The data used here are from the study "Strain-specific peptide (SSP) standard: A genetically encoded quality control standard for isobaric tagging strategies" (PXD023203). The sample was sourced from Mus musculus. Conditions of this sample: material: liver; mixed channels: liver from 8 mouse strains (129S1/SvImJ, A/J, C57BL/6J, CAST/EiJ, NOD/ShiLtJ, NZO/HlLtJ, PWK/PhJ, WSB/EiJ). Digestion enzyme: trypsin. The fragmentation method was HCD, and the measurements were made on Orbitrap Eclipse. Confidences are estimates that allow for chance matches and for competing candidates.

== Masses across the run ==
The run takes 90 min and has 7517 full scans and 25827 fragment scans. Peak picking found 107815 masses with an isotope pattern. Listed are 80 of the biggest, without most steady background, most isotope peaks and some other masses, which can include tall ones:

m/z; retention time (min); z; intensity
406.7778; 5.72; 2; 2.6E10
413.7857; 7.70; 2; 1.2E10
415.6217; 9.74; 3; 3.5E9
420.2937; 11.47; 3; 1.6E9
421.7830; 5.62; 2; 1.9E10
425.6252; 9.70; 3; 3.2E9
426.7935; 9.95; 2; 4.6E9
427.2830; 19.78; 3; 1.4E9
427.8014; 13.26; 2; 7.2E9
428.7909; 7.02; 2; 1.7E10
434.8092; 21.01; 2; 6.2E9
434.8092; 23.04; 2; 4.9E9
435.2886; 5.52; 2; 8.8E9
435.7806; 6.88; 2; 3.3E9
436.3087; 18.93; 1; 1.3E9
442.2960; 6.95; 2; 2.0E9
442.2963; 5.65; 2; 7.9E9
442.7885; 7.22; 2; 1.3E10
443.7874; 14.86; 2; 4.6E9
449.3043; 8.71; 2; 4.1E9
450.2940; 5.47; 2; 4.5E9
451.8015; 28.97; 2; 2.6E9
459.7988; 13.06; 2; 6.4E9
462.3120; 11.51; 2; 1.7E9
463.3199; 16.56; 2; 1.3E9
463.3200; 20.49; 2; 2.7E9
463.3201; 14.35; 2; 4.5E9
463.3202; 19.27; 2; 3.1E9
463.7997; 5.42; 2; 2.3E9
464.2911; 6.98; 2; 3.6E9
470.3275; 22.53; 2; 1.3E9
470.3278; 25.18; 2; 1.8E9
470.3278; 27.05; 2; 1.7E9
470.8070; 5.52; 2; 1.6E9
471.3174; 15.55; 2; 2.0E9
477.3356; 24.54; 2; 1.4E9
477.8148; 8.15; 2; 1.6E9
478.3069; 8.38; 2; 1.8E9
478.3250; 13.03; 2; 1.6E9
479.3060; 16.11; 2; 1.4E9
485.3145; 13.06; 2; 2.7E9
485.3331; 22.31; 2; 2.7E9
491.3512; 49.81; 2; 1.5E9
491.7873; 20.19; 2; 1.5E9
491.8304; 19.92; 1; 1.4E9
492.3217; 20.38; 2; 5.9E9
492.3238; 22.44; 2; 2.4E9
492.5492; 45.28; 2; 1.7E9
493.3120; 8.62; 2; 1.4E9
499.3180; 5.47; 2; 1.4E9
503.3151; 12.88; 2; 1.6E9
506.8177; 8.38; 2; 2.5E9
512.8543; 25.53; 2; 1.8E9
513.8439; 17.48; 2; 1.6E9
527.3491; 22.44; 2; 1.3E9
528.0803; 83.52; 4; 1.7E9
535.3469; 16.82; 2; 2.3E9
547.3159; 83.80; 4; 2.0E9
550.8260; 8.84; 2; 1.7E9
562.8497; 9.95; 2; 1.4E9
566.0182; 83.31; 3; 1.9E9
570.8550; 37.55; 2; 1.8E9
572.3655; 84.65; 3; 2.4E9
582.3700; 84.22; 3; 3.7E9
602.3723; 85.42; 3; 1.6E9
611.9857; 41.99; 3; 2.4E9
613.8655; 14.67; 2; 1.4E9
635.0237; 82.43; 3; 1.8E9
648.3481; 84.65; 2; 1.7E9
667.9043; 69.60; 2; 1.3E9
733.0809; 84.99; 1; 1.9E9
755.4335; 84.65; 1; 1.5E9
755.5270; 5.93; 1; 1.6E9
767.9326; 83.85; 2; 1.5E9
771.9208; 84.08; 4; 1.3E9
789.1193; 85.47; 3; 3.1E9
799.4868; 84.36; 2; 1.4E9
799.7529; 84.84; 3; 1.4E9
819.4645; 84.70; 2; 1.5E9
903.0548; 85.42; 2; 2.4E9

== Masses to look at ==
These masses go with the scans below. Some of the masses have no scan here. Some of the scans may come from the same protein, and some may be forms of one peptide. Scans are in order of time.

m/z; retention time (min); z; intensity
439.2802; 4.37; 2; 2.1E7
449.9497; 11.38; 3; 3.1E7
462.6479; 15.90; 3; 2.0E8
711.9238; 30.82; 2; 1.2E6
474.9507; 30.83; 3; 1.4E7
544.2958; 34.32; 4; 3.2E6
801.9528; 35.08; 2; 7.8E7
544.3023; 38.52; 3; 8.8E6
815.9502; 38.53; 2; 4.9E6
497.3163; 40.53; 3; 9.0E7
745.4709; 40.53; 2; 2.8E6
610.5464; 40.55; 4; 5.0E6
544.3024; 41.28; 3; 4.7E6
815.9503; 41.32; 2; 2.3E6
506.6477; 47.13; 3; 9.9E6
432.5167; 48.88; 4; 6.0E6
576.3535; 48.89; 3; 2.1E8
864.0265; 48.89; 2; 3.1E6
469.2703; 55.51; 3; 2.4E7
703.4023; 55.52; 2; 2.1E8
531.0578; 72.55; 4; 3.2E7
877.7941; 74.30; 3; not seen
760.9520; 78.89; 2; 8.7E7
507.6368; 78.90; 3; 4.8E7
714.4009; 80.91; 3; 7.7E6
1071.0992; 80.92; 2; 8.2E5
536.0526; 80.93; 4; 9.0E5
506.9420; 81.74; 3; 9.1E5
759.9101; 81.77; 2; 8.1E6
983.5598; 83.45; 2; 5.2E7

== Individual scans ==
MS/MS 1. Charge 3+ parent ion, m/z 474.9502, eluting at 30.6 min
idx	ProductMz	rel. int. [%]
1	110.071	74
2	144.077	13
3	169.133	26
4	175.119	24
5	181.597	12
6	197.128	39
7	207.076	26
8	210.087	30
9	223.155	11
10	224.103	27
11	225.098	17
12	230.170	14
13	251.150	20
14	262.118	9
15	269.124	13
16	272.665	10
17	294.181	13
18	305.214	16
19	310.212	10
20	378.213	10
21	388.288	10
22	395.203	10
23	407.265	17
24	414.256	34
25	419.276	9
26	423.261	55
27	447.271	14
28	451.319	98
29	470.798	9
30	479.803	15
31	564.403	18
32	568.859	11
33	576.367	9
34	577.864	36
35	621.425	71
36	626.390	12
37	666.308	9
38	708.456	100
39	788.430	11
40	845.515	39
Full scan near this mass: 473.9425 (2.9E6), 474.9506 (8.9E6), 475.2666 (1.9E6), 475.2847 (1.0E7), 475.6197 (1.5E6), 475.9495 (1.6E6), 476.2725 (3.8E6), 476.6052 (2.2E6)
Marked peaks:
* 451.319 = y1+ +K[+304.2071]
* 564.403 = y2+ +I
* 621.425 = y3+ +G
* 708.456 = y4+ +S
* 845.515 = y5+ +H
* 423.261 = y5++
* 479.803 = y6++ +I
* 577.864 = y8++ +PV
* 626.390 = y9++ +P
* 269.124 = b3+ +NGP
* 414.256 = y5-H2O++
* 470.798 = y6-H2O++
* 568.859 = y8-H2O++
* 144.077 = a2+
* 169.133 = internal PV-CO
* 197.128 = internal PV
* 223.155 = internal IH-CO
* 225.098 = internal HS
* 251.150 = internal IH
* 294.181 = internal PPV
* 310.212 = internal PVI
* 395.203 = internal IHSG
* 407.265 = internal PPVI
* 447.271 = internal PVIH
* 110.071 = imm(H)
* 305.214 = whole tag
Best match: NGPPVIHSGIK[+304.2071] [high, 99%]
From: Uricase (Uox, P25688)

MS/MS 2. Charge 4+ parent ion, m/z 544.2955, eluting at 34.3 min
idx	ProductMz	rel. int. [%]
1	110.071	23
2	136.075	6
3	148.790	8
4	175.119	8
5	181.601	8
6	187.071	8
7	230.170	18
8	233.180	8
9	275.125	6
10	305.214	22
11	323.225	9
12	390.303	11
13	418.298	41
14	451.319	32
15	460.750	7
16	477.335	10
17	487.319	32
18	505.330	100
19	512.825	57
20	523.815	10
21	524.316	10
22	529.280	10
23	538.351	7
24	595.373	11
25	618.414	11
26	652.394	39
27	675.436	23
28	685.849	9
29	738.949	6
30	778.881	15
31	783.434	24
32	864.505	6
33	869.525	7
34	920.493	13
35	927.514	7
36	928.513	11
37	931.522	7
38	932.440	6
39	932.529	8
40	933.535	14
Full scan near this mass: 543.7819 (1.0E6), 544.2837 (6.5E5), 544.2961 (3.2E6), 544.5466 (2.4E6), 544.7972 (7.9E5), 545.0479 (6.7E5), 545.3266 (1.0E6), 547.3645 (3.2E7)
Marked peaks:
* 451.319 = y1+ +K[+304.2071]
* 538.351 = y2+ +S
* 595.373 = y3+ +G
* 652.394 = y4+ +G
* 783.434 = y5+ +M
* 920.493 = y6+ +H
* 460.750 = y6++
* 529.280 = y7++ +H
* 685.849 = y10++ +GQQ
* 778.881 = y12++ +GE
* 418.298 = b1+ +[+304.2071]-L
* 505.330 = b2+ +S
* 618.414 = b3+ +I
* 675.436 = b4+ +G
* 487.319 = b2-H2O+
* 390.303 = a1+
* 477.335 = a2+
* 187.071 = internal GE
* 275.125 = internal HH
* 110.071 = imm(H)
* 305.214 = whole tag
Best match: [+304.2071]-LSIGEGQQHHMGGSK[+304.2071] [high, 99%]
From: Fibrinogen gamma chain (Fgg, Q8VCM7)

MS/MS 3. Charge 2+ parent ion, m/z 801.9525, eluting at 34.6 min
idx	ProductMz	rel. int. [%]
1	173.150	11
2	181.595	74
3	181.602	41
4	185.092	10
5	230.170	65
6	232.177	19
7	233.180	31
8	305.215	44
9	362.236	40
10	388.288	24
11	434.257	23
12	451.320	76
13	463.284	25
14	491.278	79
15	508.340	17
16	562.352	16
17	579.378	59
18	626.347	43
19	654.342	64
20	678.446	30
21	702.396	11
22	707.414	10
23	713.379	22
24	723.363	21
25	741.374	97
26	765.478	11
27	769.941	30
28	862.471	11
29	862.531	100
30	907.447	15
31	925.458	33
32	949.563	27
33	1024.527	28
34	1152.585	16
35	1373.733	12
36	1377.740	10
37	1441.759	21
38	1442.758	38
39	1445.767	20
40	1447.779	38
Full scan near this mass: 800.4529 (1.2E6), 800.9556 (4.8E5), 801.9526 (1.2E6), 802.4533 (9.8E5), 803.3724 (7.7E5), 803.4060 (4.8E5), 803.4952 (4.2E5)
Marked peaks:
* 451.320 = y1+ +K[+304.2071]
* 579.378 = y2+ +Q
* 678.446 = y3+ +V
* 765.478 = y4+ +S
* 862.531 = y5+ +P
* 949.563 = y6+ +S
* 362.236 = b1+ +[+304.2071]-G
* 491.278 = b2+ +E
* 654.342 = b3+ +Y
* 741.374 = b4+ +S
* 925.458 = b6+ +PS
* 1024.527 = b7+ +V
* 1152.585 = b8+ +Q
* 562.352 = y2-NH3+
* 723.363 = b4-H2O+
* 907.447 = b6-H2O+
* 463.284 = a2+
* 626.347 = a3+
* 713.379 = a4+
* 185.092 = internal SP
* 305.215 = whole tag
Best match: [+304.2071]-GEYSPSVQK[+304.2071] [high, 99%]
From: Uricase (Uox, P25688)

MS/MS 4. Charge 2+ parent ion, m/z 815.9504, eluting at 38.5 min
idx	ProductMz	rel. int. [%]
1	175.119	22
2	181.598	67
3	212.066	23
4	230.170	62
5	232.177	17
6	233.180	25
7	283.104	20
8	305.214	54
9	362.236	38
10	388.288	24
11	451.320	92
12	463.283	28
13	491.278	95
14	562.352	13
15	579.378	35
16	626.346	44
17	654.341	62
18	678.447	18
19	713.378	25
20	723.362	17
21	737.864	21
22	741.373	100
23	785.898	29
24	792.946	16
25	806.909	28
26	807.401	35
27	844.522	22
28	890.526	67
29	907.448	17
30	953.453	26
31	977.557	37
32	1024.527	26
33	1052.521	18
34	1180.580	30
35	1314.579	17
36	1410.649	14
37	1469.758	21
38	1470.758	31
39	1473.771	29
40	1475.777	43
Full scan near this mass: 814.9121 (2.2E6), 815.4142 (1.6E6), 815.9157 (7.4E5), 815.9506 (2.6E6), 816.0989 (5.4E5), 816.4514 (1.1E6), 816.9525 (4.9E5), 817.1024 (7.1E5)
Against scan 3, this peptide measures about 28.00 Da heavier. The peaks in common include scan 3's b1+, b2+, b3+, b4+, y1+, y2+ and y3+. Moved by the same mass: scan 3's b6+ to 953.453, b7+ to 1052.521, b8+ to 1180.580, y5+ to 890.526, y6+ to 977.557.
Marked peaks:
* 451.320 = y1+ +K[+304.2071]
* 579.378 = y2+ +Q
* 678.447 = y3+ +V
* 890.526 = y5+ +PS[+27.9949]
* 977.557 = y6+ +S
* 362.236 = b1+ +[+304.2071]-G
* 491.278 = b2+ +E
* 654.341 = b3+ +Y
* 741.373 = b4+ +S
* 953.453 = b6+ +PS[+27.9949]
* 1052.521 = b7+ +V
* 1180.580 = b8+ +Q
* 562.352 = y2-NH3+
* 723.362 = b4-H2O+
* 463.283 = a2+
* 626.346 = a3+
* 713.378 = a4+
* 1024.527 = a7+
* 305.214 = whole tag
Best match: [+304.2071]-GEYSPS[+27.9949]VQK[+304.2071] [fairly high, 90%]
From: Uricase (Uox, P25688)

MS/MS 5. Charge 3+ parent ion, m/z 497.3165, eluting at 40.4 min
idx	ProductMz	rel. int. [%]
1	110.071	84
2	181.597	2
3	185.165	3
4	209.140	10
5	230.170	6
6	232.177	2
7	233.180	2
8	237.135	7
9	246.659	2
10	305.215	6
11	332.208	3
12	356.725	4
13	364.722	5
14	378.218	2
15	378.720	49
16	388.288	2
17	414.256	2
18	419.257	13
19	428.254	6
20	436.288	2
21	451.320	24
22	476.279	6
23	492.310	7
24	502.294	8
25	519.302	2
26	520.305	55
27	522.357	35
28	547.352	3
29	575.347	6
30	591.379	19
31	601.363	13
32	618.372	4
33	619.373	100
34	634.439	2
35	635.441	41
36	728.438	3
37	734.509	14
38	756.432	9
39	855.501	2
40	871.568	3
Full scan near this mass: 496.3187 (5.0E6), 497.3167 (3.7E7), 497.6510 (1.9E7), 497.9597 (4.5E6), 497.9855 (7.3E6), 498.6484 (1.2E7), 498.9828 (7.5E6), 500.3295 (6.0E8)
Marked peaks:
* 451.320 = y1+ +K[+304.2071]
* 522.357 = y2+ +A
* 635.441 = y3+ +L
* 734.509 = y4+ +V
* 871.568 = y5+ +H
* 436.288 = y5++
* 419.257 = b1+ +[+304.2071]-N
* 520.305 = b2+ +T
* 619.373 = b3+ +V
* 756.432 = b4+ +H
* 378.720 = b4++
* 855.501 = b5+ +V
* 428.254 = b5++
* 502.294 = b2-H2O+
* 601.363 = b3-H2O+
* 476.279 = b6-NH3++
* 492.310 = a2+
* 591.379 = a3+
* 728.438 = a4+
* 209.140 = internal VH-CO
* 237.135 = internal VH
* 110.071 = imm(H)
* 305.215 = whole tag
Best match: [+304.2071]-NTVHVLAK[+304.2071] [high, 99%]
From: Uricase (Uox, P25688)

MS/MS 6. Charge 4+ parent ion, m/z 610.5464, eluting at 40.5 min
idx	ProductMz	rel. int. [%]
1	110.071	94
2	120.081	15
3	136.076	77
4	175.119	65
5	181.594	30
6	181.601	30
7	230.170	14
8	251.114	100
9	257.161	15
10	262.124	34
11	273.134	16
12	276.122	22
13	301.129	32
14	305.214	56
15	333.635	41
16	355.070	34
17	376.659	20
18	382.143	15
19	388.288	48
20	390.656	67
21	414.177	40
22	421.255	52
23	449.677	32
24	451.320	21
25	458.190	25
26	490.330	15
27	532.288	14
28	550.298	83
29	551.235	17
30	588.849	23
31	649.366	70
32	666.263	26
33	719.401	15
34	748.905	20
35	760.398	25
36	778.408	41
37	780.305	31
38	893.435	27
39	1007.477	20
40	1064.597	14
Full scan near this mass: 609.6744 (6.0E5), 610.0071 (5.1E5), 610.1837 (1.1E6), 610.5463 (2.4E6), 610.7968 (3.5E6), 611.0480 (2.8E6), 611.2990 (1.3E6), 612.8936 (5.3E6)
Marked peaks:
* 175.119 = y1+ +R
* 421.255 = y3+ +FV
* 550.298 = y4+ +E
* 649.366 = y5+ +V
* 778.408 = y6+ +E
* 893.435 = y7+ +D
* 1007.477 = y8+ +N
* 748.905 = y10++ +GK[+304.2071]
* 251.114 = b2+ +[+42.0106]-AH
* 414.177 = b3+ +Y
* 551.235 = b4+ +H
* 276.122 = b4++
* 666.263 = b5+ +D
* 333.635 = b5++
* 780.305 = b6+ +N
* 390.656 = b6++
* 257.161 = y2-NH3+
* 532.288 = y4-H2O+
* 760.398 = y6-H2O+
* 382.143 = b6-NH3++
* 273.134 = internal HY-CO
* 301.129 = internal HY
* 458.190 = internal NDEV
* 490.330 = internal GK[+304.2071]
* 719.401 = internal GK[+304.2071]ND
* 110.071 = imm(H)
* 120.081 = imm(F)
* 136.076 = imm(Y)
* 305.214 = whole tag
Best match: [+42.0106]-AHYHDNYGK[+304.2071]NDEVEFVR [high, 99%]
From: Uricase (Uox, P25688)

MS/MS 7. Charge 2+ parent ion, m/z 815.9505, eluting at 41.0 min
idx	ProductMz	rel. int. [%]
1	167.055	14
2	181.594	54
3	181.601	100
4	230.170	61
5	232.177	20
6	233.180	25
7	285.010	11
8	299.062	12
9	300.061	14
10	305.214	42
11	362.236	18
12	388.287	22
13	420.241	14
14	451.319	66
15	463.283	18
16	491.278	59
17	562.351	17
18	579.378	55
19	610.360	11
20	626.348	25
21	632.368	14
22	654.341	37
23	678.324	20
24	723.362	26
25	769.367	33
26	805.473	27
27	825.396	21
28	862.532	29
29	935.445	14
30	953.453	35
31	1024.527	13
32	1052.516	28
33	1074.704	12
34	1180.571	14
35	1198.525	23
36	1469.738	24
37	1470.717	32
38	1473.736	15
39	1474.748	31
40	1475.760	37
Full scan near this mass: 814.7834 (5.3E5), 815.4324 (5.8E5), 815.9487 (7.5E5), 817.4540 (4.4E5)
The same precursor as scan 4, but 3 min later. A modification may sit on another residue here, which would move the fragments between the two sites. Recurring here: that scan's b1+, b2+, b3+, b6+, b7+, b8+, y1+ and y2+.
Marked peaks:
* 451.319 = y1+ +K[+304.2071]
* 579.378 = y2+ +Q
* 862.532 = y5+ +PSV
* 362.236 = b1+ +[+304.2071]-G
* 491.278 = b2+ +E
* 654.341 = b3+ +Y
* 769.367 = b4+ +S[+27.9949]
* 953.453 = b6+ +PS
* 1052.516 = b7+ +V
* 1180.571 = b8+ +Q
* 562.351 = y2-NH3+
* 935.445 = b6-H2O+
* 463.283 = a2+
* 626.348 = a3+
* 1024.527 = a7+
* 305.214 = whole tag
Best match: [+304.2071]-GEYS[+27.9949]PSVQK[+304.2071] [fairly high, 90%]
From: Uricase (Uox, P25688)

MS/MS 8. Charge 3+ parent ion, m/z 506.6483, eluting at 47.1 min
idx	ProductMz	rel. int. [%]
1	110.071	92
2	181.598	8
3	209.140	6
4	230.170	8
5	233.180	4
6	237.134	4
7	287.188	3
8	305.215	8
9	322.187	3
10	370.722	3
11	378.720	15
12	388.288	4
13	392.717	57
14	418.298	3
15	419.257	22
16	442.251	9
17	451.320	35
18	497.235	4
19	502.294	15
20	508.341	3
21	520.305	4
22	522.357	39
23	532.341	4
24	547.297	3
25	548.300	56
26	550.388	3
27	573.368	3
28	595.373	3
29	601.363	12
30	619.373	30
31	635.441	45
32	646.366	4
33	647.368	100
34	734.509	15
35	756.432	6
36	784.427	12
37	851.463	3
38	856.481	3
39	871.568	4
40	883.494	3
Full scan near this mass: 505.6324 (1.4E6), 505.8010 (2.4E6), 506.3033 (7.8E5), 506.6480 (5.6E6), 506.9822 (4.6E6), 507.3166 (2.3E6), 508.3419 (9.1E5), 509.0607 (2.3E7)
Against scan 5, this peptide measures about 28.00 Da heavier. Recurring here: that scan's b1+, y1+, y2+, y3+, y4+ and y5+. Moved by the same mass, divided by the ion's charge: scan 5's b2+ to 548.300, b3+ to 647.368, b4+ to 784.427, b4++ to 392.717, b5+ to 883.494.
Marked peaks:
* 451.320 = y1+ +K[+304.2071]
* 522.357 = y2+ +A
* 635.441 = y3+ +L
* 734.509 = y4+ +V
* 871.568 = y5+ +H
* 419.257 = b1+ +[+304.2071]-N
* 548.300 = b2+ +T[+27.9949]
* 647.368 = b3+ +V
* 784.427 = b4+ +H
* 392.717 = b4++
* 883.494 = b5+ +V
* 442.251 = b5++
* 520.305 = a2+
* 619.373 = a3+
* 756.432 = a4+
* 209.140 = internal VH-CO
* 237.134 = internal VH
* 110.071 = imm(H)
* 305.215 = whole tag
Best match: [+304.2071]-NT[+27.9949]VHVLAK[+304.2071] [medium, 65%]
From: Uricase (Uox, P25688), if the peptide is right

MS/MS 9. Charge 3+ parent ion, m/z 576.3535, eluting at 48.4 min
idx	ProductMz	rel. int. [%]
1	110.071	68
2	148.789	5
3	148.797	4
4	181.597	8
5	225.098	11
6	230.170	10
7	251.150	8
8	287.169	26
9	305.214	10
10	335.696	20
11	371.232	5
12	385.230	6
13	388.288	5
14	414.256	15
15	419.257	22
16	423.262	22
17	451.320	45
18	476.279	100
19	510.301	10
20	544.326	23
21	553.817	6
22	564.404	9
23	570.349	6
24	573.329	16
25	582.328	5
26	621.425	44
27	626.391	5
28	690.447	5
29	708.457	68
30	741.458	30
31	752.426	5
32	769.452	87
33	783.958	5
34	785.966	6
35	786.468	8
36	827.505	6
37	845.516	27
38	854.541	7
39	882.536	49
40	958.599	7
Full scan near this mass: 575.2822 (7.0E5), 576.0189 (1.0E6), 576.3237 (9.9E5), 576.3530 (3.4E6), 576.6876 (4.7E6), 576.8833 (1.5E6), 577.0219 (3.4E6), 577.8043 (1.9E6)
Compared with scan 1, this peptide measures about 304.21 Da heavier. The peaks in common include scan 1's y1+, y2+, y3+, y4+, y5+, y5++ and y9++. Moved by the same mass: that scan's b3+ to 573.329.
Marked peaks:
* 451.320 = y1+ +K[+304.2071]
* 564.404 = y2+ +I
* 621.425 = y3+ +G
* 708.457 = y4+ +S
* 845.516 = y5+ +H
* 423.262 = y5++
* 958.599 = y6+ +I
* 626.391 = y9++ +PPV
* 419.257 = b1+ +[+304.2071]-N
* 476.279 = b2+ +G
* 573.329 = b3+ +P
* 769.452 = b5+ +PV
* 882.536 = b6+ +I
* 510.301 = b7++ +H
* 553.817 = b8++ +S
* 582.328 = b9++ +G
* 690.447 = y4-H2O+
* 827.505 = y5-H2O+
* 414.256 = y5-H2O++
* 752.426 = b5-NH3+
* 741.458 = a5+
* 854.541 = a6+
* 570.349 = precursor-H2O+++
* 225.098 = internal HS
* 251.150 = internal IH
* 544.326 = internal PPVIH
* 110.071 = imm(H)
* 305.214 = whole tag
Best match: [+304.2071]-NGPPVIHSGIK[+304.2071] [high, 99%]
From: Uricase (Uox, P25688)

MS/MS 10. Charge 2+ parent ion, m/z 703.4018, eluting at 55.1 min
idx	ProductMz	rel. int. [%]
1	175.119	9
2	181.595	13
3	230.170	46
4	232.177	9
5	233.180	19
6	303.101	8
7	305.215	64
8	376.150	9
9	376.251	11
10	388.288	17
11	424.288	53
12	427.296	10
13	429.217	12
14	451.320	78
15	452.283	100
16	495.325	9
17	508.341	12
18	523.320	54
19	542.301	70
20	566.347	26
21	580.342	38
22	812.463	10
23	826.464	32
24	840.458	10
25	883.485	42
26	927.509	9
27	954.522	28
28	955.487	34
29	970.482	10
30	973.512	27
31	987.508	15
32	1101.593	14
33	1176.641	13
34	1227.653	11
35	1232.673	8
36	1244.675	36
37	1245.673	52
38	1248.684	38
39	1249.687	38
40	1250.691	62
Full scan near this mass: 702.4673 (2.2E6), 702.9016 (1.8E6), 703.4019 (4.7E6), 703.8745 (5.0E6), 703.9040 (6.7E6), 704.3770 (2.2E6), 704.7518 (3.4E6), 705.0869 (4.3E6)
Marked peaks:
* 451.320 = y1+ +K[+304.2071]
* 566.347 = y2+ +D
* 826.464 = y4+ +PY
* 883.485 = y5+ +G
* 954.522 = y6+ +A
* 452.283 = b1+ +[+304.2071]-F
* 523.320 = b2+ +A
* 580.342 = b3+ +G
* 840.458 = b5+ +PY
* 955.487 = b6+ +D
* 424.288 = a1+
* 495.325 = a2+
* 812.463 = a5+
* 376.150 = internal PYD
* 305.215 = whole tag
Best match: [+304.2071]-FAGPYDK[+304.2071] [high, 99%]
From: Uricase (Uox, P25688)

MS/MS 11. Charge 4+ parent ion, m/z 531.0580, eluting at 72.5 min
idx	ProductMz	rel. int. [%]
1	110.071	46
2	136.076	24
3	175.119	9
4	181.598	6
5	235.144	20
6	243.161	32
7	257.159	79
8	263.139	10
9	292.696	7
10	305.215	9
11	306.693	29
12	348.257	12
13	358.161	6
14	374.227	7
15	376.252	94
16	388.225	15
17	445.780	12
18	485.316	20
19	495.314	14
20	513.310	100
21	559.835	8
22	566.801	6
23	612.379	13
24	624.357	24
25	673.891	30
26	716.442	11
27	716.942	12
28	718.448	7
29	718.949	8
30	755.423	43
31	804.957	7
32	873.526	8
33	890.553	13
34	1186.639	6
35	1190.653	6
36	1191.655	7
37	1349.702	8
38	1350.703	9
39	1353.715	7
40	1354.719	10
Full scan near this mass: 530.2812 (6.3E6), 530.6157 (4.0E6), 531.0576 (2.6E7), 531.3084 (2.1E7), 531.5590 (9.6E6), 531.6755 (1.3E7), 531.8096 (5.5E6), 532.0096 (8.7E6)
Marked peaks:
* 175.119 = y1+ +R
* 890.553 = y4+ +PWK[+304.2071]
* 445.780 = y4++
* 495.314 = y5++ +V
* 559.835 = y6++ +E
* 624.357 = y7++ +E
* 673.891 = y8++ +V
* 755.423 = y9++ +Y
* 804.957 = y10++ +V
* 376.252 = b1+ +[+304.2071]-A
* 513.310 = b2+ +H
* 257.159 = b2++
* 612.379 = b3+ +V
* 306.693 = b3++
* 388.225 = b4++ +Y
* 566.801 = b7++ +VEE
* 873.526 = y4-NH3+
* 348.257 = a1+
* 485.316 = a2+
* 235.144 = internal VY-CO
* 263.139 = internal VY
* 358.161 = internal VEE
* 716.442 = internal PWK[+304.2071]
* 110.071 = imm(H)
* 136.076 = imm(Y)
* 305.215 = whole tag
Best match: [+304.2071]-AHVYVEEVPWK[+304.2071]R [high, 99%]
From: Uricase (Uox, P25688)

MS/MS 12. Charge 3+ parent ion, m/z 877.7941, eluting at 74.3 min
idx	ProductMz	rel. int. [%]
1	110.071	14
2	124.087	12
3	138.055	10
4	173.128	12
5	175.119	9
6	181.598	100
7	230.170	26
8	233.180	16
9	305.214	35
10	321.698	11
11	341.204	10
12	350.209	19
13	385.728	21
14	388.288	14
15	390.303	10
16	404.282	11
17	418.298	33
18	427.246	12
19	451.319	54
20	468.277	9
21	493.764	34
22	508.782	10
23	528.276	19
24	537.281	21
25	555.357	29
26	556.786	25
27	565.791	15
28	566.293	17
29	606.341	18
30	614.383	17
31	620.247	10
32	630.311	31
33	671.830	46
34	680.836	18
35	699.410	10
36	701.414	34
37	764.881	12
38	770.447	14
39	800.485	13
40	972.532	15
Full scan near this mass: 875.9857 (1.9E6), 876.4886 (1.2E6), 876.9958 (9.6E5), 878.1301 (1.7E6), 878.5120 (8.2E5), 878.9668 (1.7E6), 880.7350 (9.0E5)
Marked peaks:
* 451.319 = y1+ +K[+304.2071]
* 614.383 = y2+ +Y
* 701.414 = y3+ +S
* 800.485 = y4+ +V
* 972.532 = y6+ +GD
* 418.298 = b1+ +[+304.2071]-L
* 555.357 = b2+ +H
* 321.698 = b3++ +S
* 699.410 = b4+ +G
* 350.209 = b4++
* 770.447 = b5+ +A
* 385.728 = b5++
* 493.764 = b7++ +TD
* 537.281 = b8++ +S
* 565.791 = b9++ +G
* 630.311 = b10++ +E
* 680.836 = b11++ +T
* 341.204 = b4-H2O++
* 427.246 = b6-H2O++
* 528.276 = b8-H2O++
* 556.786 = b9-H2O++
* 671.830 = b11-H2O++
* 764.881 = b13-H2O++
* 390.303 = a1+
* 110.071 = imm(H)
* 305.214 = whole tag
* 566.293 = b9++ M+1
Best match: [+304.2071]-LHSGATDSGETVSIGDVSYK[+304.2071] [high, 99%]
From: von Willebrand factor A domain-containing protein 8 (Vwa8, Q8CC88)

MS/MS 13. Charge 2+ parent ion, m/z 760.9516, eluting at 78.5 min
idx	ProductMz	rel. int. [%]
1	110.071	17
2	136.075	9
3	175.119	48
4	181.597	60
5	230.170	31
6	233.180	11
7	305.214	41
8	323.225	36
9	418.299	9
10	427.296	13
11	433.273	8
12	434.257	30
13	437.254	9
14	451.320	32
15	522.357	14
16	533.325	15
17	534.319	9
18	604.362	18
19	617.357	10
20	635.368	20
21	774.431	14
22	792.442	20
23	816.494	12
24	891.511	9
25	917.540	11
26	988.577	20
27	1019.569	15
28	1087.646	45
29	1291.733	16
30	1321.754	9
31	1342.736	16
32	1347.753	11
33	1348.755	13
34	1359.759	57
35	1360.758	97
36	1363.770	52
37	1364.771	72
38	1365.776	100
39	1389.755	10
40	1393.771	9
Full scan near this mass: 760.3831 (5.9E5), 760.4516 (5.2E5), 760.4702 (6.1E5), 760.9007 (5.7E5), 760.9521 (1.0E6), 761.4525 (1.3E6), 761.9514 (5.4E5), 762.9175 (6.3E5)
Marked peaks:
* 175.119 = y1+ +R
* 816.494 = y7+
* 917.540 = y8+ +T
* 988.577 = y9+ +A
* 1087.646 = y10+ +V
* 434.257 = b1+ +[+304.2071]-E
* 533.325 = b2+ +V
* 604.362 = b3+ +A
* 792.442 = b5+ +TS
* 891.511 = b6+ +V
* 1019.569 = b7+ +Q
* 774.431 = b5-H2O+
* 305.214 = whole tag
Best match: [+304.2071]-EVATSVQLTLR [high, 99%]
From: Uricase (Uox, P25688)

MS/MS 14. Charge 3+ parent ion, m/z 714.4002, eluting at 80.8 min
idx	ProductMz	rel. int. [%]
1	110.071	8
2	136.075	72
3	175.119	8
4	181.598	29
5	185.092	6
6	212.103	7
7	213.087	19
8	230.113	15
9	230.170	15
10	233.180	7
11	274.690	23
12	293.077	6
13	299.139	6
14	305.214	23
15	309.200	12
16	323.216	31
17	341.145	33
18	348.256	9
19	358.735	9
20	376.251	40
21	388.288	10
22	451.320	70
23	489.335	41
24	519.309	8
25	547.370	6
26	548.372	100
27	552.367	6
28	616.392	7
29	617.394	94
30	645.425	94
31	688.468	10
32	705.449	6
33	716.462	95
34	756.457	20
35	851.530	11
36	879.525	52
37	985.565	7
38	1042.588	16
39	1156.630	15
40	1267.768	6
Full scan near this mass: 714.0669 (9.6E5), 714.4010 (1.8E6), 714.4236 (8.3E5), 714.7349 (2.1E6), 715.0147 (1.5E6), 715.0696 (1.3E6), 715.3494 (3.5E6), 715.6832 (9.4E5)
Marked peaks:
* 451.320 = y1+ +K[+304.2071]
* 548.372 = y2+ +P
* 274.690 = y2++
* 645.425 = y3+ +P
* 323.216 = y3++
* 985.565 = y6+ +PDQ
* 376.251 = b1+ +[+304.2071]-A
* 489.335 = b2+ +I
* 617.394 = b3+ +Q
* 716.462 = b4+ +V
* 879.525 = b5+ +Y
* 1042.588 = b6+ +Y
* 1156.630 = b7+ +N
* 756.457 = y4-NH3+
* 348.256 = a1+
* 688.468 = a4+
* 851.530 = a5+
* 185.092 = internal PD-CO
* 212.103 = internal NP
* 213.087 = internal PD
* 341.145 = internal PDQ
* 136.075 = imm(Y)
* 305.214 = whole tag
Best match: [+304.2071]-AIQVYYNPDQPPK[+304.2071] [high, 99%]
From: Fibrinogen gamma chain (Fgg, Q8VCM7)

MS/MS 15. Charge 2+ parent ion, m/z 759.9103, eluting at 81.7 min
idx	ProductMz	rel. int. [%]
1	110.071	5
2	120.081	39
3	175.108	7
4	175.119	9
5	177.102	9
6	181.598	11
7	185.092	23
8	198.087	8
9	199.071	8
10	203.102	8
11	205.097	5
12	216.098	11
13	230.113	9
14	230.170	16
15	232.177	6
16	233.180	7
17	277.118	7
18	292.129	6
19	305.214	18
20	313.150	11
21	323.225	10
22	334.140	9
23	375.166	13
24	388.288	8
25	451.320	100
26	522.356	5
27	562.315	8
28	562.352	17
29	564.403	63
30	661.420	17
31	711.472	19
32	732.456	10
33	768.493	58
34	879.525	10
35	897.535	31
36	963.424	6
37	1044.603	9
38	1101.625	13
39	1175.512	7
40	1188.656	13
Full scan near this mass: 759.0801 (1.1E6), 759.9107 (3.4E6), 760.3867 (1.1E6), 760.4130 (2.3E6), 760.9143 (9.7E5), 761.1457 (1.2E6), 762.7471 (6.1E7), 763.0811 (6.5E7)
Marked peaks:
* 451.320 = y1+ +K[+304.2071]
* 564.403 = y2+ +L
* 711.472 = y3+ +F
* 768.493 = y4+ +G
* 897.535 = y5+ +E
* 1044.603 = y6+ +F
* 1101.625 = y7+ +G
* 1188.656 = y8+ +S
* 203.102 = b2+ +TT
* 879.525 = y5-H2O+
* 185.092 = b2-H2O+
* 313.150 = b3-H2O+
* 175.108 = a2+
* 177.102 = internal GF-CO
* 198.087 = internal QS-H2O
* 205.097 = internal GF
* 216.098 = internal QS
* 230.113 = internal TQ
* 277.118 = internal FE
* 292.129 = internal SGF
* 334.140 = internal GFE
* 120.081 = imm(F)
* 305.214 = whole tag
Best match: TTQSGFEGFLK[+304.2071] [high, 99%]
From: Uricase (Uox, P25688)

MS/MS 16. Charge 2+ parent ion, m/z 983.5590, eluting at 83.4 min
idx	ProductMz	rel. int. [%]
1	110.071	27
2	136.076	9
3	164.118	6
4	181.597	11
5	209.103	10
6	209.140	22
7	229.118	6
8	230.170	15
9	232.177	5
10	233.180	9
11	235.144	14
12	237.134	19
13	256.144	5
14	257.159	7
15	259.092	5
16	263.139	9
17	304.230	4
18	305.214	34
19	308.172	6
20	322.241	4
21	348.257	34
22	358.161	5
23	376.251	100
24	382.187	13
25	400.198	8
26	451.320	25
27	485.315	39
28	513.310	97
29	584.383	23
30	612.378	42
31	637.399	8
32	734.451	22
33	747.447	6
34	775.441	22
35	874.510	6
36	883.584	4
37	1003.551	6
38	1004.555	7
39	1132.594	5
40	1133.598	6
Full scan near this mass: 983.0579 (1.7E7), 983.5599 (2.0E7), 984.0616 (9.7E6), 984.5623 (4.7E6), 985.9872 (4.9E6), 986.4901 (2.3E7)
Marked peaks:
* 451.320 = y1+ +K[+304.2071]
* 637.399 = y2+ +W
* 734.451 = y3+ +P
* 376.251 = b1+ +[+304.2071]-A
* 513.310 = b2+ +H
* 612.378 = b3+ +V
* 775.441 = b4+ +Y
* 874.510 = b5+ +V
* 1003.551 = b6+ +E
* 1132.594 = b7+ +E
* 348.257 = a1+
* 485.315 = a2+
* 584.383 = a3+
* 747.447 = a4+
* 209.140 = internal HV-CO
* 229.118 = internal VE
* 235.144 = internal VY-CO
* 237.134 = internal HV
* 259.092 = internal EE
* 263.139 = internal VY
* 358.161 = internal VEE
* 400.198 = internal HVY
* 110.071 = imm(H)
* 136.076 = imm(Y)
* 305.214 = whole tag
* 1004.555 = b6+ M+1
* 1133.598 = b7+ M+1
Best match: [+304.2071]-AHVYVEEVPWK[+304.2071] picked at isotope +1 [high, 99%]
From: Uricase (Uox, P25688)

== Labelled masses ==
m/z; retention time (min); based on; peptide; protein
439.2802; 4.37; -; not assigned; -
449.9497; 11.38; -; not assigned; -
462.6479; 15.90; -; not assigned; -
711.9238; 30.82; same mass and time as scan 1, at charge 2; NGPPVIHSGIK[+304.2071]; Uox
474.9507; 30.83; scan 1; NGPPVIHSGIK[+304.2071]; Uox
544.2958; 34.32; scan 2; [+304.2071]-LSIGEGQQHHMGGSK[+304.2071]; Fgg
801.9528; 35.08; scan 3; [+304.2071]-GEYSPSVQK[+304.2071]; Uox
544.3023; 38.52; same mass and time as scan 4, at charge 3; [+304.2071]-GEYSPS[+27.9949]VQK[+304.2071]; Uox
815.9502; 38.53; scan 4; [+304.2071]-GEYSPS[+27.9949]VQK[+304.2071]; Uox
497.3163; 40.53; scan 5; [+304.2071]-NTVHVLAK[+304.2071]; Uox
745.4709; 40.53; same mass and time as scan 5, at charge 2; [+304.2071]-NTVHVLAK[+304.2071]; Uox
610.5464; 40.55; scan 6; [+42.0106]-AHYHDNYGK[+304.2071]NDEVEFVR; Uox
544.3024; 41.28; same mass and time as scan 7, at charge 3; [+304.2071]-GEYS[+27.9949]PSVQK[+304.2071]; Uox
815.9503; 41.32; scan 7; [+304.2071]-GEYS[+27.9949]PSVQK[+304.2071]; Uox
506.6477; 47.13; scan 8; [+304.2071]-NT[+27.9949]VHVLAK[+304.2071] (uncertain); Uox, if the peptide is right
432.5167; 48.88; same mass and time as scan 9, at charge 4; [+304.2071]-NGPPVIHSGIK[+304.2071]; Uox
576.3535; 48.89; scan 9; [+304.2071]-NGPPVIHSGIK[+304.2071]; Uox
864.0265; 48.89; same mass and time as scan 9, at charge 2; [+304.2071]-NGPPVIHSGIK[+304.2071]; Uox
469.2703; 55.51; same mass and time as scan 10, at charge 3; [+304.2071]-FAGPYDK[+304.2071]; Uox
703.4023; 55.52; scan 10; [+304.2071]-FAGPYDK[+304.2071]; Uox
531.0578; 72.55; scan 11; [+304.2071]-AHVYVEEVPWK[+304.2071]R; Uox
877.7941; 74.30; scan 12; [+304.2071]-LHSGATDSGETVSIGDVSYK[+304.2071]; Vwa8
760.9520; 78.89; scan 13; [+304.2071]-EVATSVQLTLR; Uox
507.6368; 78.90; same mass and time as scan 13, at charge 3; [+304.2071]-EVATSVQLTLR; Uox
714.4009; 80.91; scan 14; [+304.2071]-AIQVYYNPDQPPK[+304.2071]; Fgg
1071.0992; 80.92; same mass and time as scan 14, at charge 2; [+304.2071]-AIQVYYNPDQPPK[+304.2071]; Fgg
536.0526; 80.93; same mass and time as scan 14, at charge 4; [+304.2071]-AIQVYYNPDQPPK[+304.2071]; Fgg
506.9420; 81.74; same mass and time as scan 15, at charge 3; TTQSGFEGFLK[+304.2071]; Uox
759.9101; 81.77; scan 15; TTQSGFEGFLK[+304.2071]; Uox
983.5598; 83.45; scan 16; [+304.2071]-AHVYVEEVPWK[+304.2071] picked at isotope +1; Uox

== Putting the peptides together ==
- Scans 1, 3, 4, 5, 6, 7, 9, 10, 11, 13, 15 and 16: 9 peptides of Uricase (Uox, P25688). These scans cover residues 2-18, 42-52, 73-80, 108-119, 148-158, 165-175 and 221-236 of its 303 residues. Scan 8 may belong here too.
- Scans 2 and 14: 2 peptides of Fibrinogen gamma chain (Fgg, Q8VCM7). These scans cover residues 88-100 and 417-431 of its 436 residues.